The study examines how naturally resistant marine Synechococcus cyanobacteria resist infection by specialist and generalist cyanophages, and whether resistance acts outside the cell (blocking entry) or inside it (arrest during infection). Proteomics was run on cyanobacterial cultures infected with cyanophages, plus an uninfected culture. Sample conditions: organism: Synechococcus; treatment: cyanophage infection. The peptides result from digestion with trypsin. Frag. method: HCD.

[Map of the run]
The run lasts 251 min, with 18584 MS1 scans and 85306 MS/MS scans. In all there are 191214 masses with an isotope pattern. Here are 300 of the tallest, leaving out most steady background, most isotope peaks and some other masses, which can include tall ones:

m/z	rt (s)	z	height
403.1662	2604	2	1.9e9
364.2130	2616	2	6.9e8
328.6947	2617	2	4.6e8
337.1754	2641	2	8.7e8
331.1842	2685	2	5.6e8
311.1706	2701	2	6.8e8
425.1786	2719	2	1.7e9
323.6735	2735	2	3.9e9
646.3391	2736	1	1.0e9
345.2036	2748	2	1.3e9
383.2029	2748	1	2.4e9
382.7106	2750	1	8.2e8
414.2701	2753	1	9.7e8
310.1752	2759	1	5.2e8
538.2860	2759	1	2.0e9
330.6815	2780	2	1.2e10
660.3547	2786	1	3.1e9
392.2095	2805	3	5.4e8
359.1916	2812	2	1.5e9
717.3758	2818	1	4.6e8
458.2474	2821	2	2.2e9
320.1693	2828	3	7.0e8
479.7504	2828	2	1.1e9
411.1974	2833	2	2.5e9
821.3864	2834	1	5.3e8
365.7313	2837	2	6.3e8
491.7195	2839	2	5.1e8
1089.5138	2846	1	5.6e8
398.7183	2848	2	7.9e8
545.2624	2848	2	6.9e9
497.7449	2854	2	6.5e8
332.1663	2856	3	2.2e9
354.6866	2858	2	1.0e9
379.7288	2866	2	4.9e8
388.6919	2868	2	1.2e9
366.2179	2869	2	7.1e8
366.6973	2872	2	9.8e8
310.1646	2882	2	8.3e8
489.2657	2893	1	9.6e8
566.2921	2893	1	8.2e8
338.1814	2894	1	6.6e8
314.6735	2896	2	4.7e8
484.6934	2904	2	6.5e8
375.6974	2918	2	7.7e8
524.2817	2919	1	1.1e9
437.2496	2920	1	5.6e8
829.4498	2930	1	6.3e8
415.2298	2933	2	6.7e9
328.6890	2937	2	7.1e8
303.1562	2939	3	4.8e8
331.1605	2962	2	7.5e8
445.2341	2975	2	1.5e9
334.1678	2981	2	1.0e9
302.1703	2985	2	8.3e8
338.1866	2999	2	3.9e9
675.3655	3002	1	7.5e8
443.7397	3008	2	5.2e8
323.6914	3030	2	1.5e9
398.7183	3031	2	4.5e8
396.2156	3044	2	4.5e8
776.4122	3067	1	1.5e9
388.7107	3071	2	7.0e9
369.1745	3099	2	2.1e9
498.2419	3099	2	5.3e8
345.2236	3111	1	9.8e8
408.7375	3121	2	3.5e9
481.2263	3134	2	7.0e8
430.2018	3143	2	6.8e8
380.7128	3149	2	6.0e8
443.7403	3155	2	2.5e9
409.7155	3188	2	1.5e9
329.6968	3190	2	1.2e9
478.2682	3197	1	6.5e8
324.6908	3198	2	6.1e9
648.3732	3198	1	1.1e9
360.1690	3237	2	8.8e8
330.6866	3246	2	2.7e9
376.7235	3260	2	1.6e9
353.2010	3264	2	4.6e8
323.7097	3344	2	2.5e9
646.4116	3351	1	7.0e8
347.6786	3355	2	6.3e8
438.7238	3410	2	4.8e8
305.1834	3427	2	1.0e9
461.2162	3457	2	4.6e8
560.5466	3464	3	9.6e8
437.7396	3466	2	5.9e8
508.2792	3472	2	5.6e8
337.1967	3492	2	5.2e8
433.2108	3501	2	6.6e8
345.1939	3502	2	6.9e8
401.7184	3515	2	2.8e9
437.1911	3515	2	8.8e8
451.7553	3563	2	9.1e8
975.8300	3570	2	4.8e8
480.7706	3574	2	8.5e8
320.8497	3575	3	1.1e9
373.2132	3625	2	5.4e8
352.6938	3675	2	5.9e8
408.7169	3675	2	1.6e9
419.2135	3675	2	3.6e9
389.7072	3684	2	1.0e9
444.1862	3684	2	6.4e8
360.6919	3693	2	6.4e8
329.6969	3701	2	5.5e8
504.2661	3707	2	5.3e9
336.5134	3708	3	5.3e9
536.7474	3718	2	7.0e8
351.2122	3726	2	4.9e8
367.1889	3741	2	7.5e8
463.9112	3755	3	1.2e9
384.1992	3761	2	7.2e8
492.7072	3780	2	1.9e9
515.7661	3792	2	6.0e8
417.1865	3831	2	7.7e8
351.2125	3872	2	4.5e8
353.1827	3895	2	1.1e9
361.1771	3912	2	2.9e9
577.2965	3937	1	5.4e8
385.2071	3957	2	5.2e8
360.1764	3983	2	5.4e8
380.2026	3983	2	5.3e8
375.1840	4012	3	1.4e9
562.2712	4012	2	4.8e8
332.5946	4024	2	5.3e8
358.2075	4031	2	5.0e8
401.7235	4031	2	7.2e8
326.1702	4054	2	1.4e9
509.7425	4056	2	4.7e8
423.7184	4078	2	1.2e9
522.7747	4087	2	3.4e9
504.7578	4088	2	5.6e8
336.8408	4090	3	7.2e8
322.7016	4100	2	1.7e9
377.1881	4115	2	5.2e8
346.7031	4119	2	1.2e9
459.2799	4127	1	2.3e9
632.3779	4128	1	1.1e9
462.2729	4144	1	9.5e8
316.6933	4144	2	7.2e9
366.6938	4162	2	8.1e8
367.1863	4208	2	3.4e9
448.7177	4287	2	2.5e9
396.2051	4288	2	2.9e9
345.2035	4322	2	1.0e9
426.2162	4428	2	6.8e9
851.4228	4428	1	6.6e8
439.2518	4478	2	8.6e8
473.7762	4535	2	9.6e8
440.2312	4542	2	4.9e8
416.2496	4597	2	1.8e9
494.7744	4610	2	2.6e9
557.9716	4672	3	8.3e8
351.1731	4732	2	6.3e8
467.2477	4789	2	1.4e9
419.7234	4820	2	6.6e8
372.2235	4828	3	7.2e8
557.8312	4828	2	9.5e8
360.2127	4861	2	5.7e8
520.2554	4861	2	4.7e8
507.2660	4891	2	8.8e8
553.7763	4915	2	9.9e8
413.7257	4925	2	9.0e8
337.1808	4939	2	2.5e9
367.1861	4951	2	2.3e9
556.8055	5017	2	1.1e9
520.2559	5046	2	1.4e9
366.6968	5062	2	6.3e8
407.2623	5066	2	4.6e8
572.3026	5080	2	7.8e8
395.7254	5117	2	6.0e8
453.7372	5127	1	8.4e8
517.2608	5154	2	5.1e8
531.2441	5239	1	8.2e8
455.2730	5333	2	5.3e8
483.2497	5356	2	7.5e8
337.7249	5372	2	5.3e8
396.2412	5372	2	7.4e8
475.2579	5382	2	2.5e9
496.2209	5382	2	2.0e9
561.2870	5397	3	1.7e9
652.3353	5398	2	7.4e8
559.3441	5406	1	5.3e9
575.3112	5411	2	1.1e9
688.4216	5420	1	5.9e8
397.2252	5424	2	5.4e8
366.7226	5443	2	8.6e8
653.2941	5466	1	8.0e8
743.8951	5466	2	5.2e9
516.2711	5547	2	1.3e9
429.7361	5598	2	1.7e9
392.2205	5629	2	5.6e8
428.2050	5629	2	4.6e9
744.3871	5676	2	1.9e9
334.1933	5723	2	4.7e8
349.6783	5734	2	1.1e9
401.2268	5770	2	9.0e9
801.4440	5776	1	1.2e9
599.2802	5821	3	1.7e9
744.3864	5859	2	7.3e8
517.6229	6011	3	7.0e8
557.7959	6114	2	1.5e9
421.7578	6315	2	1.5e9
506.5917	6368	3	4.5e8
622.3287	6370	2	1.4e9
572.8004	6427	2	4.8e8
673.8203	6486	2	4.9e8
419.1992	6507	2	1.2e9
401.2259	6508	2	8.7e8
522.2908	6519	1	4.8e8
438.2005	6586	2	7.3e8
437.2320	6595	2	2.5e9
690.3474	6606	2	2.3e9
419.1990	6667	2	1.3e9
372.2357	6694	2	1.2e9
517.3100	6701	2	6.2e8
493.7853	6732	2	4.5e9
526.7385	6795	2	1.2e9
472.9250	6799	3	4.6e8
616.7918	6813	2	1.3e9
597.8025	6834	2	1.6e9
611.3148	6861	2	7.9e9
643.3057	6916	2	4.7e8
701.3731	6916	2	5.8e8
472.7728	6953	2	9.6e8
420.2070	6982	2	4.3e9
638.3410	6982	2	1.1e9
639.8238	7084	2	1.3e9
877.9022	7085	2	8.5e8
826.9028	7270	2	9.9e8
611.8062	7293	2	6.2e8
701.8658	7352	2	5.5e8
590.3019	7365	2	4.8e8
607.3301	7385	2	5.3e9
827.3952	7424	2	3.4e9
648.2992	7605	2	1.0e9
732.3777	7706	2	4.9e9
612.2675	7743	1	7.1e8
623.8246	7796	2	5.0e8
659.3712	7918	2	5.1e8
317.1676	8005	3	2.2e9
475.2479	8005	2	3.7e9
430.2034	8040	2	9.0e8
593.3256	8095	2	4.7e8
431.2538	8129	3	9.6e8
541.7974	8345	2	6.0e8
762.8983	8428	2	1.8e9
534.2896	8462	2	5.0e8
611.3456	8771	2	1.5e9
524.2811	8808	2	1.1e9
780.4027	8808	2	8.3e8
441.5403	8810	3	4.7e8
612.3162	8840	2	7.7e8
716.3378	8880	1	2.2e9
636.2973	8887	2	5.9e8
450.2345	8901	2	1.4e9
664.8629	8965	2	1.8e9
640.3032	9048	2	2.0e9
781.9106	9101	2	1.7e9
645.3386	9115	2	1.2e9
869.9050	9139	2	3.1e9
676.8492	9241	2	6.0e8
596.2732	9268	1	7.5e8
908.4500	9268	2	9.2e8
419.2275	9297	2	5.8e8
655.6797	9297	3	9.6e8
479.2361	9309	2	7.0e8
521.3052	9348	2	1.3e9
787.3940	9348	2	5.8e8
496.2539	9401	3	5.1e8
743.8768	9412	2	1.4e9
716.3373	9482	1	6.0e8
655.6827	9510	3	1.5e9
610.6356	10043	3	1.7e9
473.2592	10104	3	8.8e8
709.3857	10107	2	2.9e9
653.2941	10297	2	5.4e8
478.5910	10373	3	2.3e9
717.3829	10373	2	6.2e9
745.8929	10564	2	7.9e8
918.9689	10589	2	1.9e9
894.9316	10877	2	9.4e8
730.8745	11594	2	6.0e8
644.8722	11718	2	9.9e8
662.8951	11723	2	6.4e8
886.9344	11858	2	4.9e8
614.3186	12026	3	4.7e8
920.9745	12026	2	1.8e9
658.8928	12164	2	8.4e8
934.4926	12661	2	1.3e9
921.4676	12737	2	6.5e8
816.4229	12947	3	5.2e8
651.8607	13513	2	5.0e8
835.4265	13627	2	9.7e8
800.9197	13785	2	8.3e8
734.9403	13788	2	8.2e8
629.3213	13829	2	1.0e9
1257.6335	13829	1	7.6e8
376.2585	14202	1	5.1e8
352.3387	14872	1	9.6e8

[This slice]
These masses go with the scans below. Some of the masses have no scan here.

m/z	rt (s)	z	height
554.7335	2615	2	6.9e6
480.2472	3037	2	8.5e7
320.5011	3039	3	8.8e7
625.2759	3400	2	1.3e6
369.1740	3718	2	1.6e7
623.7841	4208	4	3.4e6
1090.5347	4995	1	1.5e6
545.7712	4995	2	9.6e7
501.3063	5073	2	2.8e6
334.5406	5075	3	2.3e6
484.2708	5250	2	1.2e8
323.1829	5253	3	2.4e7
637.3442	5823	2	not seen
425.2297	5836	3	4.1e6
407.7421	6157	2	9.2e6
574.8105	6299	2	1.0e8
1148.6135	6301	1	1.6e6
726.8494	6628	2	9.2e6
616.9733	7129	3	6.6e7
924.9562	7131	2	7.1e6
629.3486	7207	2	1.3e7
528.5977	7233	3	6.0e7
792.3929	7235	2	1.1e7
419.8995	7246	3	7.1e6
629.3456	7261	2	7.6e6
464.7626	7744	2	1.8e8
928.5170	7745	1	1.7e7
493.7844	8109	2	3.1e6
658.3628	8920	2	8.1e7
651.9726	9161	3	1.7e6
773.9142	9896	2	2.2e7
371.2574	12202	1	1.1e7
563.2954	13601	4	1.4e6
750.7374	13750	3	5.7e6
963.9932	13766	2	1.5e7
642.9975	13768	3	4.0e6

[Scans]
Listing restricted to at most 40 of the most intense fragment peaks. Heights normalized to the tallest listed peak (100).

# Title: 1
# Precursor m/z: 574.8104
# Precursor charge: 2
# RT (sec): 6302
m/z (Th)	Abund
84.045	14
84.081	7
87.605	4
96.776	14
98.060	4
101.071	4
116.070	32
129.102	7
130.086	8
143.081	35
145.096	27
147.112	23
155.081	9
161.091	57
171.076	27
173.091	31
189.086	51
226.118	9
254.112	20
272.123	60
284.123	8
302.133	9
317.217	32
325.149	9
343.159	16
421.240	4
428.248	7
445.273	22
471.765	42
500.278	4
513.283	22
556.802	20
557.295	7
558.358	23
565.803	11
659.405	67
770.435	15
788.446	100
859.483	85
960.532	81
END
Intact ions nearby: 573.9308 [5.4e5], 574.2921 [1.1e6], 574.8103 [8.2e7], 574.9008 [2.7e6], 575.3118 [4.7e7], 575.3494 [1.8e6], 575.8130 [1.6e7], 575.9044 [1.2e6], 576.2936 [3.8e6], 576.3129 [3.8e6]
What it could be:
#1 STTAETIQGLK	99%
What each peak is:
ion	m/z
y1	147.112
y3	317.217
y4	445.273
y5	558.358
y6	659.405
y7	788.446
y8	859.483
y9	960.532
b2	189.086
y1-H2O	129.102
y1-NH3	130.086
y4-NH3	428.248
y7-H2O	770.435
y8-H2O^2	421.240
y9-H2O^2	471.765
b2-H2O	171.076
b3-H2O	272.123
b4-H2O	343.159
a2	161.091
precursor-H2O^2	565.803
internal TA-CO	145.096
internal TA-H2O	155.081
internal TA	173.091
internal TAE-H2O	284.123
internal TAE	302.133
E-H2O immonium	84.045
K-NH3 immonium	84.081
Q immonium	101.071

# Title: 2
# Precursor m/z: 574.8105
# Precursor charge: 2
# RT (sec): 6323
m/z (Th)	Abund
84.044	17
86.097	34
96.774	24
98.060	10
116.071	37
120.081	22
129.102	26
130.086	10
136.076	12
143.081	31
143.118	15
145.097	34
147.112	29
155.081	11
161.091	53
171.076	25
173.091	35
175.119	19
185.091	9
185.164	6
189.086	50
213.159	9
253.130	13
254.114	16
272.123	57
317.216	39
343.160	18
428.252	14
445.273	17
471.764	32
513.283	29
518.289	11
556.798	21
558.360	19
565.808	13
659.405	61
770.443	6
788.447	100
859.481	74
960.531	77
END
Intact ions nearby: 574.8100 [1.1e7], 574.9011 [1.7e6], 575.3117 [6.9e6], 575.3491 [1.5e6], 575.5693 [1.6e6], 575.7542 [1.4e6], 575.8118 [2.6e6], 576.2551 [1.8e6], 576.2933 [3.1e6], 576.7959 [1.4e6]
Same precursor as scan 1 and at about the same time. Recurring here: that scan's y1, y3, y4, y5, y6, y7, y8 and y9.
What it could be:
#1 STTAETIQGLK	99%
What each peak is:
ion	m/z
y1	147.112
y3	317.216
y4	445.273
y5	558.360
y6	659.405
y7	788.447
y8	859.481
y9	960.531
b2	189.086
y1-H2O	129.102
y1-NH3	130.086
y4-NH3	428.252
y7-H2O	770.443
y9-H2O^2	471.764
b2-H2O	171.076
b3-H2O	272.123
b4-H2O	343.160
a2	161.091
precursor-H2O^2	565.808
internal TA-CO	145.097
internal TA-H2O	155.081
internal TA	173.091
E-H2O immonium	84.044
L/I immonium	86.097

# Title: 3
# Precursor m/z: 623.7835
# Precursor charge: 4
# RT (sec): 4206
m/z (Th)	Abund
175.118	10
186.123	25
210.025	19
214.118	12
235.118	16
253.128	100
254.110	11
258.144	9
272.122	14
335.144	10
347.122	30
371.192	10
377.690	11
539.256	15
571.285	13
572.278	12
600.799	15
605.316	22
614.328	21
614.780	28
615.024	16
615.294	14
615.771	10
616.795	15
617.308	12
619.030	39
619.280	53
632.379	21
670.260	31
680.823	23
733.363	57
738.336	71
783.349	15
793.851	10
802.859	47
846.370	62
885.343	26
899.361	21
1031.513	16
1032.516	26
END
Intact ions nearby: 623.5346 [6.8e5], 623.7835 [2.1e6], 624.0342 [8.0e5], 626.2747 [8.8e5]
What it could be:
#1 QEKEGDLSEDQSRDEQDQVQK at M+1	90%
What each peak is:
ion	m/z
y10^2	616.795
y11^2	680.823
y12^2	738.336
y13^2	802.859
y14^2	846.370
y2-NH3	258.144
y13-H2O^2	793.851
b6-NH3	670.260
b6-H2O^2	335.144
b7-NH3	783.349
precursor-H2O^4	619.030
precursor-NH3^4	619.280

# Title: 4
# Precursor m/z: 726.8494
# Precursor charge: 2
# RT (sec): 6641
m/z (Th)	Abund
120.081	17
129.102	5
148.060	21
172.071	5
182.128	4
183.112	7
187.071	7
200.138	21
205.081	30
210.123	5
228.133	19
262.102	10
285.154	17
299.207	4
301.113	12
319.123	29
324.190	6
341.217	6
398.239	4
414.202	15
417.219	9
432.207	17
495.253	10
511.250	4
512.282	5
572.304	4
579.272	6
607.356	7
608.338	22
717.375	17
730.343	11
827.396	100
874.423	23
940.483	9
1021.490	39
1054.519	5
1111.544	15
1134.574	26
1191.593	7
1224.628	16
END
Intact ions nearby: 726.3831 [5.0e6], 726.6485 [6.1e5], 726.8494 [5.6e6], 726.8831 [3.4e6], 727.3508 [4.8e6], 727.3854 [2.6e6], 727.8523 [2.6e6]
What it could be:
#1 KAVSADSSGAFIGGGE	99%
What each peak is:
ion	m/z
y1	148.060
y2	205.081
y3	262.102
y4	319.123
y5	432.207
y6	579.272
b2	200.138
b3	299.207
b6	572.304
b10	874.423
b11	1021.490
b11^2	511.250
b12	1134.574
b13	1191.593
y2-H2O	187.071
y4-H2O	301.113
b2-H2O	182.128
b2-NH3	183.112
internal GGG	172.071
internal IGG	228.133
internal IGGG	285.154
F immonium	120.081

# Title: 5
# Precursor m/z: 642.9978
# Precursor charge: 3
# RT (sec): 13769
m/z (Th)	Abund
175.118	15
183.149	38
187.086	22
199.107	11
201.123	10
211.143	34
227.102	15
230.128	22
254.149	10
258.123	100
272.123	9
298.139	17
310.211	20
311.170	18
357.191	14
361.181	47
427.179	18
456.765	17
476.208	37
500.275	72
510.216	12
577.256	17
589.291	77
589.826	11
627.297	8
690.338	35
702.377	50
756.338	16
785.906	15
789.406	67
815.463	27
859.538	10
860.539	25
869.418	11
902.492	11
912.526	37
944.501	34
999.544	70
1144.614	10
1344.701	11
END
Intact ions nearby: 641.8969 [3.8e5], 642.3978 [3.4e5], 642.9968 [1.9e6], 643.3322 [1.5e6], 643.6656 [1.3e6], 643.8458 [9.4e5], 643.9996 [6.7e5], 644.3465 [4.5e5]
What it could be:
#1 AWVPEAETVELILDGER	99%
What each peak is:
ion	m/z
y1	175.118
y3	361.181
y4	476.208
y5	589.291
y6	702.377
y7	815.463
y8	944.501
y10	1144.614
y12	1344.701
y14^2	785.906
b2	258.123
b3	357.191
a2	230.128
internal PE-CO	199.107
internal TV	201.123
internal PE	227.102
internal PEA	298.139
internal PEAE	427.179
internal PEAETV	627.297

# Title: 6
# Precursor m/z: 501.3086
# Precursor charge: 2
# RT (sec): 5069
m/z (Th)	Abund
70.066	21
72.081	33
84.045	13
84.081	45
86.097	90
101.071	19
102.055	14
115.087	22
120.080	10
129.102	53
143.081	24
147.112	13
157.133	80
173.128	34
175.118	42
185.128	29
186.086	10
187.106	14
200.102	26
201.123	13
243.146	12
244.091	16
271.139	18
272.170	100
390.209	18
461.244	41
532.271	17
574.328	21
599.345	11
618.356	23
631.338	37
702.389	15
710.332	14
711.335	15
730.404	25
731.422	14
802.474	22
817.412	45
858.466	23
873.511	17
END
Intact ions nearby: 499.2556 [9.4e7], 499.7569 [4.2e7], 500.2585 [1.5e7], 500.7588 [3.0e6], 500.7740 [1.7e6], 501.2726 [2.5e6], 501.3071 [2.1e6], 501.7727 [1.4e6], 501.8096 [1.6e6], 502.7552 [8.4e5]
What it could be:
#1 KAAIAALTSR	90%
What each peak is:
ion	m/z
y1	175.118
y6	618.356
y8	802.474
y9	873.511
K-NH3 immonium	84.081
L/I immonium	86.097

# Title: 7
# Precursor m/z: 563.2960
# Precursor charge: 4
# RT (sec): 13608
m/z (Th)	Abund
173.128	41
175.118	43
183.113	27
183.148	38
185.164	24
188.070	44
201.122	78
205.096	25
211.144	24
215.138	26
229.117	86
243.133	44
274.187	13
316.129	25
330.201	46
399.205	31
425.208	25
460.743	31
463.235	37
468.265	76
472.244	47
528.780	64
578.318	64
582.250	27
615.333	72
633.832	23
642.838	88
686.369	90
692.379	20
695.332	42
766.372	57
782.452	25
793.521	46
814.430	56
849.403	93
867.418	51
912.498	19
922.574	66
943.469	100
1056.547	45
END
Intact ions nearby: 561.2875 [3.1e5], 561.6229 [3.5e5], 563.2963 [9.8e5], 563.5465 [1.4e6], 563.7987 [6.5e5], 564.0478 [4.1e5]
What it could be: not identified

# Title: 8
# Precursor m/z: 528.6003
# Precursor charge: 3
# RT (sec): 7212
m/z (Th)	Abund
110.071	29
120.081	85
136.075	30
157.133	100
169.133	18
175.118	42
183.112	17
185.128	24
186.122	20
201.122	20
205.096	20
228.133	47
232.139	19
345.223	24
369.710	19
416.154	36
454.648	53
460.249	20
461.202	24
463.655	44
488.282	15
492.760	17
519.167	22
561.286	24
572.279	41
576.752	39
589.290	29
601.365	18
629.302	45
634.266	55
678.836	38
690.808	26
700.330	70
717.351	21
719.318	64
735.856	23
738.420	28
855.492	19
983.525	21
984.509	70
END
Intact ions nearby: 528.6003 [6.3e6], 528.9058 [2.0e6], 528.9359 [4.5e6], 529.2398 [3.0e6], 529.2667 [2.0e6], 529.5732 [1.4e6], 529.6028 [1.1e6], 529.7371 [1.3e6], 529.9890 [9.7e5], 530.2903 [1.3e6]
What it could be:
#1 INVNC(cam)GSTHLEALR	99%
What each peak is:
ion	m/z
y1	175.118
y4	488.282
y5	601.365
y6	738.420
y9	983.525
y10^2	572.279
y11^2	629.302
y12^2	678.836
y13^2	735.856
b2	228.133
H immonium	110.071

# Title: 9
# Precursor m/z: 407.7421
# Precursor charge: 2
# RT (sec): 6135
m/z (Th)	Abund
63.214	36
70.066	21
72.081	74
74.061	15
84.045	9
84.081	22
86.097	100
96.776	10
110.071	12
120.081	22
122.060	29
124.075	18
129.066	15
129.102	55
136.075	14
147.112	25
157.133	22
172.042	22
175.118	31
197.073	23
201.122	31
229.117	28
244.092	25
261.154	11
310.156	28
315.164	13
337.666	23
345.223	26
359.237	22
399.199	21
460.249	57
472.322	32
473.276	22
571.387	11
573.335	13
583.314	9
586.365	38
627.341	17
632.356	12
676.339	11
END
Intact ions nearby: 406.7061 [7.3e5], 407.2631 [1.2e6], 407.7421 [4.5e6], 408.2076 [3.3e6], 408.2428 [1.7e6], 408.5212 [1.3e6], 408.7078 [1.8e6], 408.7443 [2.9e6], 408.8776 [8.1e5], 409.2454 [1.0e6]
What it could be:
#1 AGDVIAIR	75%
#2 AGDVVVVR	20%
What each peak is, assuming the first:
ion	m/z
y1	175.118
y3	359.237
y4	472.322
y5	571.387
b2	129.066
b3	244.092
V immonium	72.081
L/I immonium	86.097

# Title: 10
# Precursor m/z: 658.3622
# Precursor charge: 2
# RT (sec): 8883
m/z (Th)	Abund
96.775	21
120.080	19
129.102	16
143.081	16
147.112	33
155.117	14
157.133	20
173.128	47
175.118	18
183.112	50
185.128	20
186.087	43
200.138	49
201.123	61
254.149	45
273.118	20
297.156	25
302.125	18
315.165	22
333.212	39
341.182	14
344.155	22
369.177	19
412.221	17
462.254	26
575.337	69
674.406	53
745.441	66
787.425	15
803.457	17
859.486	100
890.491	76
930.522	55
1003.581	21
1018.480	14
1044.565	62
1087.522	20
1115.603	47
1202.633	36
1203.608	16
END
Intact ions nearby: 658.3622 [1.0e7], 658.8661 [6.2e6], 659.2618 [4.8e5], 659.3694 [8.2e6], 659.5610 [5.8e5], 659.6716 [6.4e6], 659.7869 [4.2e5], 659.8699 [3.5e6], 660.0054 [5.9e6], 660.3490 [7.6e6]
What it could be:
#1 LSANANSVLEAVK	99%
What each peak is:
ion	m/z
y1	147.112
y7	745.441
y8	859.486
y9	930.522
y10	1044.565
y11	1115.603
y12	1202.633
b2	201.123
y1-H2O	129.102
b2-H2O	183.112
b3-H2O	254.149
b4-NH3	369.177
a2	173.128
internal AN	186.087
internal SAN	273.118
internal SANA	344.155

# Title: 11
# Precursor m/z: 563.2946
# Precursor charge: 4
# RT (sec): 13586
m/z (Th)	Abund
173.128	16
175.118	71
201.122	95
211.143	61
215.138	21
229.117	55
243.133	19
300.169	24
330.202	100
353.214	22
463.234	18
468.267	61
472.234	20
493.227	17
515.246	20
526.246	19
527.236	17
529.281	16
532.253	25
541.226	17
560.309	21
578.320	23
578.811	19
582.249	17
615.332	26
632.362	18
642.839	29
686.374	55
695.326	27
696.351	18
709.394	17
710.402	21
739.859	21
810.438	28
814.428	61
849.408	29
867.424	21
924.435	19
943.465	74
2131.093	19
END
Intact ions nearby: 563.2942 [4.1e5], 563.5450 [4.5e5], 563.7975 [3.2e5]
What it could be: no peptide assigned

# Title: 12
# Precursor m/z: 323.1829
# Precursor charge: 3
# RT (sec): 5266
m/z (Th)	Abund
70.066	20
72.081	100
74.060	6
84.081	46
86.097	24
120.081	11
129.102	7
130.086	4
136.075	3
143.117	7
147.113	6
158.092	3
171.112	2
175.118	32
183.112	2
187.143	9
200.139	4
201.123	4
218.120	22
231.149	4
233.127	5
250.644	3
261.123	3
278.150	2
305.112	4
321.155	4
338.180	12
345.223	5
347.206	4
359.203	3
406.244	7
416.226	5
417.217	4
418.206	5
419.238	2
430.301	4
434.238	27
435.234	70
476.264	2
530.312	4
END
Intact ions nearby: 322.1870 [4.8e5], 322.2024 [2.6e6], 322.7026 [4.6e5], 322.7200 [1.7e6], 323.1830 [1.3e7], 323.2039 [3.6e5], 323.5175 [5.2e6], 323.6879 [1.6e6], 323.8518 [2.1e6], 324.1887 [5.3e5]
What it could be:
#1 KASFVPYR	99%
What each peak is:
ion	m/z
y1	175.118
y2	338.180
y3	435.234
y3^2	218.120
b2	200.139
b4	434.238
y1-NH3	158.092
y2-NH3	321.155
y3-NH3	418.206
b2-NH3	183.112
b4-H2O	416.226
a4	406.244
internal PY-CO	233.127
internal PY	261.123
P immonium	70.066
V immonium	72.081
K-NH3 immonium	84.081
F immonium	120.081
Y immonium	136.075

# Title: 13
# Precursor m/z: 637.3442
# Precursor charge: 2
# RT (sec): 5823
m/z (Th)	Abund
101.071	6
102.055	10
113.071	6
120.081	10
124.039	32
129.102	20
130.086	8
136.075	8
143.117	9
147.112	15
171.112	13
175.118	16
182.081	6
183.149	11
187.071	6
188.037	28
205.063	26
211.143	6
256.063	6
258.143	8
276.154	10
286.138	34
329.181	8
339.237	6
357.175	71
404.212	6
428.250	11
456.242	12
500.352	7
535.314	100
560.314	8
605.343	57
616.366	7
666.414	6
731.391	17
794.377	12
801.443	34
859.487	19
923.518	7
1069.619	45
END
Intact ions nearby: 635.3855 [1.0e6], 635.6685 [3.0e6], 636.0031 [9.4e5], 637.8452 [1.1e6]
What it could be:
#1 GM(ox)PLKDVIQEK	99%
What each peak is:
ion	m/z
y1	147.112
y2	276.154
y3	404.212
y5	616.366
y6	731.391
y7	859.487
y9	1069.619
y9^2	535.314
b2	205.063
y1-H2O	129.102
y1-NH3	130.086
y2-H2O	258.143
precursor-CH4SO^2	605.343
internal PLK	339.237
internal DVIQ	456.242
internal PLKDVI	666.414
Q immonium	101.071
E immonium	102.055

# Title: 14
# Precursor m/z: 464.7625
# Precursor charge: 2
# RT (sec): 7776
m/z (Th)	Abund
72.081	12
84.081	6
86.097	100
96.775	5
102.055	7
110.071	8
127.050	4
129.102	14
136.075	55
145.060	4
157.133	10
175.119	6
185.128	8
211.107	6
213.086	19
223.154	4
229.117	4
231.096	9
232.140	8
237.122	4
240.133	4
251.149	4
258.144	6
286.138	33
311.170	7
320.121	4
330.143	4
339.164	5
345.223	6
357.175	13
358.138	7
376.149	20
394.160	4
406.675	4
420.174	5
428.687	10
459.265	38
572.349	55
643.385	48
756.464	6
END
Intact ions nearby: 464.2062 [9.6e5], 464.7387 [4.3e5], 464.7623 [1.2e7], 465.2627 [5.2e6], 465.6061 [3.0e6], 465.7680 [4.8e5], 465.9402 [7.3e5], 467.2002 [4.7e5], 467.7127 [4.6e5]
What it could be:
#1 GDLAINIGR	99%
What each peak is:
ion	m/z
y1	175.119
y2	232.140
y3	345.223
y4	459.265
y5	572.349
y6	643.385
y7	756.464
b3	286.138
b4	357.175
b4-H2O	339.164
a2	145.060
a3	258.144
internal LA-CO	157.133
internal LA	185.128
internal DL	229.117
L/I immonium	86.097

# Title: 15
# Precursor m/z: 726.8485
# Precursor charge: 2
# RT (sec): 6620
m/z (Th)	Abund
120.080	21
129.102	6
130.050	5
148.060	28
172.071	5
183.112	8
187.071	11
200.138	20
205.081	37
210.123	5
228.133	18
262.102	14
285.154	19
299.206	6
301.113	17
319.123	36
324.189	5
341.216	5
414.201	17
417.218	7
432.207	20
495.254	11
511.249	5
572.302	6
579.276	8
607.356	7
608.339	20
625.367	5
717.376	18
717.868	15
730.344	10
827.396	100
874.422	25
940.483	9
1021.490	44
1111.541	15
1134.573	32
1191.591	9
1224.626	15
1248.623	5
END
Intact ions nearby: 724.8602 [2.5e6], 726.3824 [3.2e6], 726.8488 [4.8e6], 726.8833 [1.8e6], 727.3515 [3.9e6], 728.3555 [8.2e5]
Same precursor as scan 4 and at about the same time. Recurring here: that scan's b12, b13, y1, y2, y3, y4, y5 and y6.
What it could be:
#1 KAVSADSSGAFIGGGE	99%
What each peak is:
ion	m/z
y1	148.060
y2	205.081
y3	262.102
y4	319.123
y5	432.207
y6	579.276
b2	200.138
b3	299.206
b6	572.302
b10	874.422
b11	1021.490
b11^2	511.249
b12	1134.573
b13	1191.591
b14	1248.623
y1-H2O	130.050
y2-H2O	187.071
y4-H2O	301.113
y5-H2O	414.201
b2-NH3	183.112
internal GGG	172.071
internal IGG	228.133
internal IGGG	285.154
F immonium	120.080

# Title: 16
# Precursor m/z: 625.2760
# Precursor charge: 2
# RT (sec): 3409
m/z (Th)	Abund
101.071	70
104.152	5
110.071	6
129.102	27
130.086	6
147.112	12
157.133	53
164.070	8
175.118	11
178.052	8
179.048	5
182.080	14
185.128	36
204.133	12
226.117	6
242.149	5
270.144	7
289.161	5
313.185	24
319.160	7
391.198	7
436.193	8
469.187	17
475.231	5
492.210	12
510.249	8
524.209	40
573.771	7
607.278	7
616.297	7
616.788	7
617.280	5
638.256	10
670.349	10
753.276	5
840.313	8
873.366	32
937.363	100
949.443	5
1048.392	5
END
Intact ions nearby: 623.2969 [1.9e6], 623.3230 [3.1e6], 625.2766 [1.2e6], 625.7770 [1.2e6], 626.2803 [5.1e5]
What it could be:
#1 AIQPSDSDM(ox)GGR	99%
What each peak is:
ion	m/z
y1	175.118
y3	289.161
y4	436.193
y6	638.256
y7	753.276
y8	840.313
y9	937.363
y9^2	469.187
b2	185.128
b3	313.185
y9-CH4SO	873.366
y10-NH3	1048.392
y10-H2O^2	524.209
a2	157.133
internal QP	226.117
internal IQ	242.149
Q immonium	101.071

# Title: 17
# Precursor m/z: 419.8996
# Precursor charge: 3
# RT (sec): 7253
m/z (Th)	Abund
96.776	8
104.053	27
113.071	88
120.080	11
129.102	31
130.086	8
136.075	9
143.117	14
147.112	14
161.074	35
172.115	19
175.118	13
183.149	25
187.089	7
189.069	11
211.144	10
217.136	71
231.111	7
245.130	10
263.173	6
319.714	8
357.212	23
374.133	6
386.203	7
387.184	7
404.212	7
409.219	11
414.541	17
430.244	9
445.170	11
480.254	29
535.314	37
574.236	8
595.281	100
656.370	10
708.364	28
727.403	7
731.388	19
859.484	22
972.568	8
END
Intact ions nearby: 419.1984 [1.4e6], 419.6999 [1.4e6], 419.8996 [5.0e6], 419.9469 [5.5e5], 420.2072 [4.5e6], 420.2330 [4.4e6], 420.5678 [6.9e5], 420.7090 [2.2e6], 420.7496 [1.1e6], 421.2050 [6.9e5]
Against scan 13, this peptide measures about 16.00 Da lighter. Recurring here: scan 13's y1, y3, y6, y7 and y9^2. Shifted by that mass: scan 13's b2 to 189.069.
What it could be:
#1 GMPLKDVIQEK	99%
What each peak is:
ion	m/z
y1	147.112
y3	404.212
y6	731.388
y7	859.484
y7^2	430.244
y8	972.568
y9^2	535.314
y9^3	357.212
b2	189.069
y1-H2O	129.102
y1-NH3	130.086
y3-H2O	386.203
y3-NH3	387.184
a2	161.074
M immonium	104.053

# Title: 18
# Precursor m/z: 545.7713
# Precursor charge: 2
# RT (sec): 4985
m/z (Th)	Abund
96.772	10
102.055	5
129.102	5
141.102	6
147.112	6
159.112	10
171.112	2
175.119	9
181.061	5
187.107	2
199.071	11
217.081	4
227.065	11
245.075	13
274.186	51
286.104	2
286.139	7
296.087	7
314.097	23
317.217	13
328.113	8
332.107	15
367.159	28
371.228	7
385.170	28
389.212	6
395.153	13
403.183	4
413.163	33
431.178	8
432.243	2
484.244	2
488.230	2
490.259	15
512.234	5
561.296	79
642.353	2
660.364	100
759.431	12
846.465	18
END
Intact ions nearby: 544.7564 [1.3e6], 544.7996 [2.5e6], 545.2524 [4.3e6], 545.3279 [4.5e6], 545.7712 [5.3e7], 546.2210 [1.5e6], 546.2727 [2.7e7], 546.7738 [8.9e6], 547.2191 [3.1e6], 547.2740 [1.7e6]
What it could be:
#1 EDSVVATDVR	99%
What each peak is:
ion	m/z
y1	175.119
y2	274.186
y3	389.212
y4	490.259
y5	561.296
y6	660.364
y7	759.431
y8	846.465
b2	245.075
b3	332.107
b4	431.178
y6-H2O	642.353
b2-H2O	227.065
b3-H2O	314.097
b4-H2O	413.163
b5-H2O	512.234
a1	102.055
a2	217.081
a4	403.183
internal SV-CO	159.112
internal VA	171.112
internal SV	187.107
internal VVAT	371.228

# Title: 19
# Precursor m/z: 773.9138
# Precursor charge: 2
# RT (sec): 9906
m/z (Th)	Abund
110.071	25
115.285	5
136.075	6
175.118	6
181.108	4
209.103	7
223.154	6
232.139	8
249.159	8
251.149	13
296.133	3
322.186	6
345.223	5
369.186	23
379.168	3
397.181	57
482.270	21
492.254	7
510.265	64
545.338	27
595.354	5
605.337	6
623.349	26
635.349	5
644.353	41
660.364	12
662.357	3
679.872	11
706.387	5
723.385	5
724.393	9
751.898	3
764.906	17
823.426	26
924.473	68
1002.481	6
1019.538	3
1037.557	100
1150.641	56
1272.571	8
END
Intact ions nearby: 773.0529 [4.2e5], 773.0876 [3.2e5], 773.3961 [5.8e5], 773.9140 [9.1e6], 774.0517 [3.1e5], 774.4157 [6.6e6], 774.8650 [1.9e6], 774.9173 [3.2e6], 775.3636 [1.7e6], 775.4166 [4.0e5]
What it could be:
#1 TSAHLLTYDS(fo)ILGK	85%
#2 another sequence or form	15%
What each peak is:
ion	m/z
y5	545.338
y6	660.364
y7	823.426
y8	924.473
y9	1037.557
y10	1150.641
y11^2	644.353
y12^2	679.872
y13^2	723.385
b4	397.181
b5	510.265
b6	623.349
b7	724.393
b9	1002.481
y9-H2O	1019.538
y11-H2O^2	635.349
b4-H2O	379.168
b5-H2O	492.254
b6-H2O	605.337
b7-H2O	706.387
precursor-H2O^2	764.906
internal AH-CO	181.108
internal AH	209.103
internal HL-CO	223.154
internal HL	251.149
internal AHL	322.186
H immonium	110.071
Y immonium	136.075

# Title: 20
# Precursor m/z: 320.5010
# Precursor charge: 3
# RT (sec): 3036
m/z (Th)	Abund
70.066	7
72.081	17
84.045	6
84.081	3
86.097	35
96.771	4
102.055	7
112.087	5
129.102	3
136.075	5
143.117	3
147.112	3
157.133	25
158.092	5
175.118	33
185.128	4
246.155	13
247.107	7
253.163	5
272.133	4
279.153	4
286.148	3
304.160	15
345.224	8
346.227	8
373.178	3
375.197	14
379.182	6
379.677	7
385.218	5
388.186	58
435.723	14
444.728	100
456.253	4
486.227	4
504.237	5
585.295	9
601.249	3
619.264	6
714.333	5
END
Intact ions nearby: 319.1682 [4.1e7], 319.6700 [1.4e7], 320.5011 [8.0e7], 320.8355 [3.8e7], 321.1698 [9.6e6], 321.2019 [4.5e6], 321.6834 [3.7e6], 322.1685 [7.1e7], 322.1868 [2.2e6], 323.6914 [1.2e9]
What it could be:
#1 ALRDEAER	99%
What each peak is:
ion	m/z
y1	175.118
y2	304.160
y3	375.197
y4	504.237
y5	619.264
y6^2	388.186
y7^2	444.728
b2	185.128
b4	456.253
b5	585.295
y1-NH3	158.092
y2-H2O	286.148
y4-H2O	486.227
y5-H2O	601.249
y6-H2O^2	379.182
y6-NH3^2	379.677
y7-H2O^2	435.723
a2	157.133
internal RD	272.133
internal LRD	385.218
E-H2O immonium	84.045
L/I immonium	86.097
E immonium	102.055
R-NH3 immonium	112.087

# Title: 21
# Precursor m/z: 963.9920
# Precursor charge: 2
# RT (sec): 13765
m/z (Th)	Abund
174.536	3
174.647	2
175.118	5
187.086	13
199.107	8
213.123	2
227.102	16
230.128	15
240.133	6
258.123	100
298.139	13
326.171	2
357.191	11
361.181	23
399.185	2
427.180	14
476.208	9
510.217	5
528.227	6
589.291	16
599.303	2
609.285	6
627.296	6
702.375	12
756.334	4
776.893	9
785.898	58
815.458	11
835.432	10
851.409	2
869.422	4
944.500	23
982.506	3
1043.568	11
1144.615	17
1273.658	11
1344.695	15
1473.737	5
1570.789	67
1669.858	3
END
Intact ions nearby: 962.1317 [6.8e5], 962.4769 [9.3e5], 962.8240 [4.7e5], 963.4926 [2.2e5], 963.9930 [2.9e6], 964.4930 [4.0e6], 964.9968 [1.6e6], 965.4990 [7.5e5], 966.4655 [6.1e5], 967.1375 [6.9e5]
The same neutral mass as scan 5, in a different charge state and at about the same time. Shared peaks include scan 5's y4, y5, y6, y7, y8, y10, y12 and y14^2.
What it could be:
#1 AWVPEAETVELILDGER	99%
What each peak is:
ion	m/z
y1	175.118
y3	361.181
y4	476.208
y5	589.291
y6	702.375
y7	815.458
y8	944.500
y9	1043.568
y10	1144.615
y11	1273.658
y12	1344.695
y13	1473.737
y14	1570.789
y14^2	785.898
y15	1669.858
y15^2	835.432
b2	258.123
b3	357.191
y14-H2O^2	776.893
a2	230.128
internal PE-CO	199.107
internal PE	227.102
internal PEA	298.139
internal VPE	326.171
internal PEAE	427.180
internal PEAET	528.227
internal PEAETV	627.296

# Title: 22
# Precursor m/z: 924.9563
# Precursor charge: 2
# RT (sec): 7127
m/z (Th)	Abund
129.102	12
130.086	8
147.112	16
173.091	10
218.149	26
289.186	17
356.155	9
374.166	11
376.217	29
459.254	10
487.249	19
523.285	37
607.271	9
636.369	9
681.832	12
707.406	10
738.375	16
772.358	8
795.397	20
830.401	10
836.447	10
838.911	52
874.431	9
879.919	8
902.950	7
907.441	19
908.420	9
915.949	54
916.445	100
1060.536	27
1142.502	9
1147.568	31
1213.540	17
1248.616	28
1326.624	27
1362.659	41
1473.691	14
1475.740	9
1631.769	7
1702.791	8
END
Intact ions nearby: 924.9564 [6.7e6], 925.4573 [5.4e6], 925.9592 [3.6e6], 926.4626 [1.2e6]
What it could be:
#1 TASNLNTSHSEAIFSAAK	99%
What each peak is:
ion	m/z
y1	147.112
y2	218.149
y3	289.186
y4	376.217
y5	523.285
y6	636.369
y7	707.406
y8	836.447
y10	1060.536
y11	1147.568
y12	1248.616
y13	1362.659
y13^2	681.832
y14	1475.740
y14^2	738.375
y15^2	795.397
y16^2	838.911
y17^2	874.431
b2	173.091
b4	374.166
b5	487.249
b11	1142.502
b12	1213.540
b12^2	607.271
b13	1326.624
b14	1473.691
b16	1631.769
b17	1702.791
y1-H2O	129.102
y1-NH3	130.086
y16-NH3^2	830.401
b4-H2O	356.155
b9-H2O	908.420
a5	459.254
precursor-H2O^2	915.949
precursor-NH3^2	916.445

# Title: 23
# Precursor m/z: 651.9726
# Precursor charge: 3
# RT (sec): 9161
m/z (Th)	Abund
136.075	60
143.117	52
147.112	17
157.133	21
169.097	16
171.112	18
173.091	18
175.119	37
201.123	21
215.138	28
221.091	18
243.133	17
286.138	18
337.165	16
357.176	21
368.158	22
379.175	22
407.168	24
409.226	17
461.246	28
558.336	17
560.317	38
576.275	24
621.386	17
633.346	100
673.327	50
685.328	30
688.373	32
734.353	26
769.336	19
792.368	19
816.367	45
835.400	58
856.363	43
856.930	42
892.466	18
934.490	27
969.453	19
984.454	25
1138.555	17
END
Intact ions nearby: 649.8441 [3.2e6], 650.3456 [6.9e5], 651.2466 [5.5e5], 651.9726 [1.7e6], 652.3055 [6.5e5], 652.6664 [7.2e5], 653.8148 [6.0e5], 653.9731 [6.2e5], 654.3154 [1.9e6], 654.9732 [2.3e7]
What it could be:
#1 ATHDIFMPALSSTM(ox)TEGK at M+1	90%
What each peak is:
ion	m/z
y1	147.112
y7	769.336
y8	856.363
y9	969.453
b2	173.091
b6	685.328
b7	816.367
b9	984.454
y8-CH4SO	792.368
b4-H2O	407.168

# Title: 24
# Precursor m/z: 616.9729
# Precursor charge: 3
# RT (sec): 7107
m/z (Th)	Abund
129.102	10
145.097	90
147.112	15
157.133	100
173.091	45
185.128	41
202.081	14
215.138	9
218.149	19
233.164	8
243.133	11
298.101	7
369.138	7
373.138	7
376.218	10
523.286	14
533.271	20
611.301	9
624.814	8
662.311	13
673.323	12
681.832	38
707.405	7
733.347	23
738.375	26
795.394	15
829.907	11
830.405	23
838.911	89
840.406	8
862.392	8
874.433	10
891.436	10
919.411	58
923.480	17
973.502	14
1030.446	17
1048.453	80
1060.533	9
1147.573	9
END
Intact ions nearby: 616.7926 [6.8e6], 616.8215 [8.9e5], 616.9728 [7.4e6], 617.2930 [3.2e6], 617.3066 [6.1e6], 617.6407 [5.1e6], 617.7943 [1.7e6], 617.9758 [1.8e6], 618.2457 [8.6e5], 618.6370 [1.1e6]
Same neutral mass as scan 22, at another charge and at about the same time. Shared peaks include that scan's y7, y10, y11, y13^2, y14^2, y15^2, y16^2 and y17^2.
What it could be:
#1 TASNLNTSHSEAIFSAAK	99%
What each peak is:
ion	m/z
y1	147.112
y2	218.149
y3^2	145.097
y4	376.218
y5	523.286
y7	707.405
y9	923.480
y10	1060.533
y11	1147.573
y12^2	624.814
y13^2	681.832
y14^2	738.375
y15^2	795.394
y16^2	838.911
y17^2	874.433
b2	173.091
y1-H2O	129.102
y13-NH3^2	673.323
y16-H2O^2	829.907
y16-NH3^2	830.405
precursor-NH3^3	611.301
internal AI-CO	157.133
internal AI	185.128
internal SN	202.081

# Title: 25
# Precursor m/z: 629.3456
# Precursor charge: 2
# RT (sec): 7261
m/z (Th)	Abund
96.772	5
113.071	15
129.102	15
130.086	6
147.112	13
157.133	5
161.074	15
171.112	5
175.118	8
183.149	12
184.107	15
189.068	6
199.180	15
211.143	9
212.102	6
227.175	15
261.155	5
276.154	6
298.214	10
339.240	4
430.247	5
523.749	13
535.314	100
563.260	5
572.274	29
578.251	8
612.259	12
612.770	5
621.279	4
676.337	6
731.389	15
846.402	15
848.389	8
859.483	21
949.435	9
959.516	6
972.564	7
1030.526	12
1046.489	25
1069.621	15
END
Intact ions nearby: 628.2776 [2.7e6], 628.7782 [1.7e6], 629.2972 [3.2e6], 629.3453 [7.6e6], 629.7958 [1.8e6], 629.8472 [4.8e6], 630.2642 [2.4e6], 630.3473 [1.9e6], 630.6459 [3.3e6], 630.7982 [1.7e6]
Same neutral mass as scan 17, at another charge and at about the same time. The peaks in common include that scan's b2, y1, y6, y7, y7^2, y8 and y9^2.
What it could be:
#1 GMPLKDVIQEK	99%
What each peak is:
ion	m/z
y1	147.112
y2	276.154
y6	731.389
y7	859.483
y7^2	430.247
y8	972.564
y9	1069.621
y9^2	535.314
b2	189.068
y1-H2O	129.102
y1-NH3	130.086
a2	161.074
internal PL-CO	183.149
internal PL	211.143
internal PLK	339.240

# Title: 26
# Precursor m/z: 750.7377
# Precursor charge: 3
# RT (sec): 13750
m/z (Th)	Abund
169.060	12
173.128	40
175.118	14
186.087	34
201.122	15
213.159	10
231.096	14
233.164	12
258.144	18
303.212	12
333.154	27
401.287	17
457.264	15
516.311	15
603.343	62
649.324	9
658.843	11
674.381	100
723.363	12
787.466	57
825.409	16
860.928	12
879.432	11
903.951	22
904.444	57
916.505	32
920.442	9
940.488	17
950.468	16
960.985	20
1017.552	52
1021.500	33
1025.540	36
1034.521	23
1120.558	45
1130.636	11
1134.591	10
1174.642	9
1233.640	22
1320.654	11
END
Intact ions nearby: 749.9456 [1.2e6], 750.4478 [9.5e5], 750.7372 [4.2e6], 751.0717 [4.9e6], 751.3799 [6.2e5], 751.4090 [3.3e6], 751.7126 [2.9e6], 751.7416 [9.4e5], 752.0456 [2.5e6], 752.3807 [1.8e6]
What it could be:
#1 SLGLGPTHEEVITELASDLLR	99%
What each peak is:
ion	m/z
y1	175.118
y3	401.287
y4	516.311
y5	603.343
y6	674.381
y7	787.466
y8	916.505
y9	1017.552
y10	1130.636
y17^2	940.488
y19^2	1025.540
b2	201.122
b3	258.144
b10	1021.500
b11	1120.558
b12	1233.640
b13-H2O^2	658.843
b14-H2O^2	723.363
a2	173.128
internal VI	213.159
internal TE	231.096
internal ITEL	457.264

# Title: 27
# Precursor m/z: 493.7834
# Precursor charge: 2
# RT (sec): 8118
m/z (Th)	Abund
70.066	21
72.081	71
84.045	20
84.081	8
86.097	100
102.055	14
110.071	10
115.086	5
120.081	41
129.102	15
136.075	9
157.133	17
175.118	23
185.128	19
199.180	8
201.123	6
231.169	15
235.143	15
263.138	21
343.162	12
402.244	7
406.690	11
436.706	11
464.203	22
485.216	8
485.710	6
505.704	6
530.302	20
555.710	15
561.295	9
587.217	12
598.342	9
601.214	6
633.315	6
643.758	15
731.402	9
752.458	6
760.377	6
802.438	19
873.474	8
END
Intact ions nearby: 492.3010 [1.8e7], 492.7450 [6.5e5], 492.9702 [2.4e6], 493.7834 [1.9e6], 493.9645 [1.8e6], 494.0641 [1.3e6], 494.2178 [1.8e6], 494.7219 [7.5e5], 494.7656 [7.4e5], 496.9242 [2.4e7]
What it could be: no confident match

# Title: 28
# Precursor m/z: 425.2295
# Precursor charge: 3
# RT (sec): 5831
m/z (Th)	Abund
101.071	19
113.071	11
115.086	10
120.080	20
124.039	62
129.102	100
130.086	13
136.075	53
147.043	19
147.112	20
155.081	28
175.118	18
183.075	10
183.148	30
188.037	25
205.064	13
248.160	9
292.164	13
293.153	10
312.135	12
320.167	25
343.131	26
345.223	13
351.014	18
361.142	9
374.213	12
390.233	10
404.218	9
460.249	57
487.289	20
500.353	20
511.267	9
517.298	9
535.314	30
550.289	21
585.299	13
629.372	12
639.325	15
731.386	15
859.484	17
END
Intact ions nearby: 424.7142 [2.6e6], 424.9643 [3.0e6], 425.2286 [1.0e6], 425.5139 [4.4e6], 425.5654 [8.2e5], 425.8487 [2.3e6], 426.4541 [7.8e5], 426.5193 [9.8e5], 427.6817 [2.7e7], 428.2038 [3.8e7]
Same neutral mass as scan 13, at another charge and at about the same time. Shared peaks include scan 13's b2, y1, y6, y7 and y9^2.
What it could be:
#1 GM(ox)PLKDVIQEK	90%
What each peak is:
ion	m/z
y1	147.112
y4	517.298
y6	731.386
y7	859.484
y9^2	535.314
b2	205.064
y1-H2O	129.102
y1-NH3	130.086
Q immonium	101.071

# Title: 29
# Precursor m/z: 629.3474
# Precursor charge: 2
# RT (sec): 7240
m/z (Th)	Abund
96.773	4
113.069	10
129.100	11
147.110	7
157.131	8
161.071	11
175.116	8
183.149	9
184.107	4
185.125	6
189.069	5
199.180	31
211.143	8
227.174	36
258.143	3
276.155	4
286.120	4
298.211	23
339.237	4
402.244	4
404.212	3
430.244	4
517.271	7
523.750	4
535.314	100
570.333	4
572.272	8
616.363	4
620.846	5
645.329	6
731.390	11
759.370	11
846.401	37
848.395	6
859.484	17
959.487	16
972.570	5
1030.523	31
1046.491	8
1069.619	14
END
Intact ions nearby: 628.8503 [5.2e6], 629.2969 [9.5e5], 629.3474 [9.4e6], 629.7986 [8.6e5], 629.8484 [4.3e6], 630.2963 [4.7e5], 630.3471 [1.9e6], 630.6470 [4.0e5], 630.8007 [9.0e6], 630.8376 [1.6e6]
The same neutral mass as scan 17, at another charge and at about the same time. Recurring here: scan 17's b2, y3, y6, y7, y7^2, y8 and y9^2.
What it could be:
#1 GMPLKDVIQEK	99%
What each peak is:
ion	m/z
y2	276.155
y3	404.212
y5	616.363
y6	731.390
y7	859.484
y7^2	430.244
y8	972.570
y9	1069.619
y9^2	535.314
b2	189.069
b3	286.120
y2-H2O	258.143
a2	161.071
internal PLK	339.237

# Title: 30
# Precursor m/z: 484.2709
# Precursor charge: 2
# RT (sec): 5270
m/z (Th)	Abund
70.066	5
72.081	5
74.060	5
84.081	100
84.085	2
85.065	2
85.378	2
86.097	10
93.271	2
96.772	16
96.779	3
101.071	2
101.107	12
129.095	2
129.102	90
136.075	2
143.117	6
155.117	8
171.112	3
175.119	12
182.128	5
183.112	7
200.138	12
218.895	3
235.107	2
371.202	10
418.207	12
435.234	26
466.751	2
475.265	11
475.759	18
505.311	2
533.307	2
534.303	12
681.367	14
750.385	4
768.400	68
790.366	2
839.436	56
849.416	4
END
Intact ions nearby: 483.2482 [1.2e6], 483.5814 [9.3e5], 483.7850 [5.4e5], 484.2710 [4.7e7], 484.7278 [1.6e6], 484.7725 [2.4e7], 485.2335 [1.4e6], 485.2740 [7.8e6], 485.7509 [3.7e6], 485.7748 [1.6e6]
Same neutral mass as scan 12, at another charge and at about the same time. The peaks in common include scan 12's b2, y1 and y3.
What it could be:
#1 KASFVPYR	99%
What each peak is:
ion	m/z
y1	175.119
y3	435.234
y4	534.303
y5	681.367
y6	768.400
y7	839.436
b2	200.138
b5	533.307
y3-NH3	418.207
y6-H2O	750.385
b2-H2O	182.128
b2-NH3	183.112
a1	101.107
a5	505.311
precursor-H2O^2	475.265
precursor-NH3^2	475.759
internal SF	235.107
P immonium	70.066
V immonium	72.081
K-NH3 immonium	84.081
Y immonium	136.075

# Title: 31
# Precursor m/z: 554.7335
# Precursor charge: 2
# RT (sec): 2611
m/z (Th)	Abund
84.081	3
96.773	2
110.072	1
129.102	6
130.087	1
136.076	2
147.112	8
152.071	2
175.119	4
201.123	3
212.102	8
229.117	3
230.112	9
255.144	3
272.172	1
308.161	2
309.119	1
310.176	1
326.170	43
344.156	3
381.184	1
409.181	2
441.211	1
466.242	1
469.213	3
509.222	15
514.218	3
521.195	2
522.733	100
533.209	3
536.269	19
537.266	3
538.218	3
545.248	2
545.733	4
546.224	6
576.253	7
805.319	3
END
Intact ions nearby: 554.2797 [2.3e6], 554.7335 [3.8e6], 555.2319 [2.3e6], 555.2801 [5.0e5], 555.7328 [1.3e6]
What it could be:
#1 M(ox)RNDGC(cam)SPR	80%
#2 another sequence or form	20%
What each peak is:
ion	m/z
y1	175.119
y2	272.172
y5	576.253
y7	805.319
b4	533.209
y2-NH3	255.144
b4-CH4SO	469.213
precursor-CH4SO^2	522.733
precursor-H2O^2	545.733
precursor-NH3^2	546.224

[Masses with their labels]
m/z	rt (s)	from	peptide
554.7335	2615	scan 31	M(ox)RNDGC(cam)SPR (uncertain)
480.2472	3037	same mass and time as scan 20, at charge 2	ALRDEAER
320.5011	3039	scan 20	ALRDEAER
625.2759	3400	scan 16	AIQPSDSDM(ox)GGR
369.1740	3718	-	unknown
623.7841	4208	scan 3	QEKEGDLSEDQSRDEQDQVQK at M+1
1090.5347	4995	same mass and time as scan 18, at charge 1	EDSVVATDVR
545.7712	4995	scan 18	EDSVVATDVR
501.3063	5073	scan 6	KAAIAALTSR
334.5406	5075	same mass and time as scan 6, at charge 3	KAAIAALTSR
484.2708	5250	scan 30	KASFVPYR
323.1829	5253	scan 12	KASFVPYR
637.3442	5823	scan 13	GM(ox)PLKDVIQEK
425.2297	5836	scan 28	GM(ox)PLKDVIQEK
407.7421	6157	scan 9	AGDVIAIR (uncertain)
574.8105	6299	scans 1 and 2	STTAETIQGLK
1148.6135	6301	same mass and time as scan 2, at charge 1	STTAETIQGLK
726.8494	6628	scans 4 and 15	KAVSADSSGAFIGGGE
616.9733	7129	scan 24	TASNLNTSHSEAIFSAAK
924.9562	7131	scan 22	TASNLNTSHSEAIFSAAK
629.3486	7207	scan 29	GMPLKDVIQEK
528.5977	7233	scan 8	INVNC(cam)GSTHLEALR
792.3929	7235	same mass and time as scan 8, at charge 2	INVNC(cam)GSTHLEALR
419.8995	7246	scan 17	GMPLKDVIQEK
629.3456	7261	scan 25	GMPLKDVIQEK
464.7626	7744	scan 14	GDLAINIGR
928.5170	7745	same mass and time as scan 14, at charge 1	GDLAINIGR
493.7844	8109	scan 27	unknown
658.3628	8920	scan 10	LSANANSVLEAVK
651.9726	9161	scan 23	ATHDIFMPALSSTM(ox)TEGK at M+1
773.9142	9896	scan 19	TSAHLLTYDS(fo)ILGK
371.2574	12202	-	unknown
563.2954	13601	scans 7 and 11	unknown
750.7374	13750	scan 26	SLGLGPTHEEVITELASDLLR
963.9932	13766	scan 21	AWVPEAETVELILDGER
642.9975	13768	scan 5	AWVPEAETVELILDGER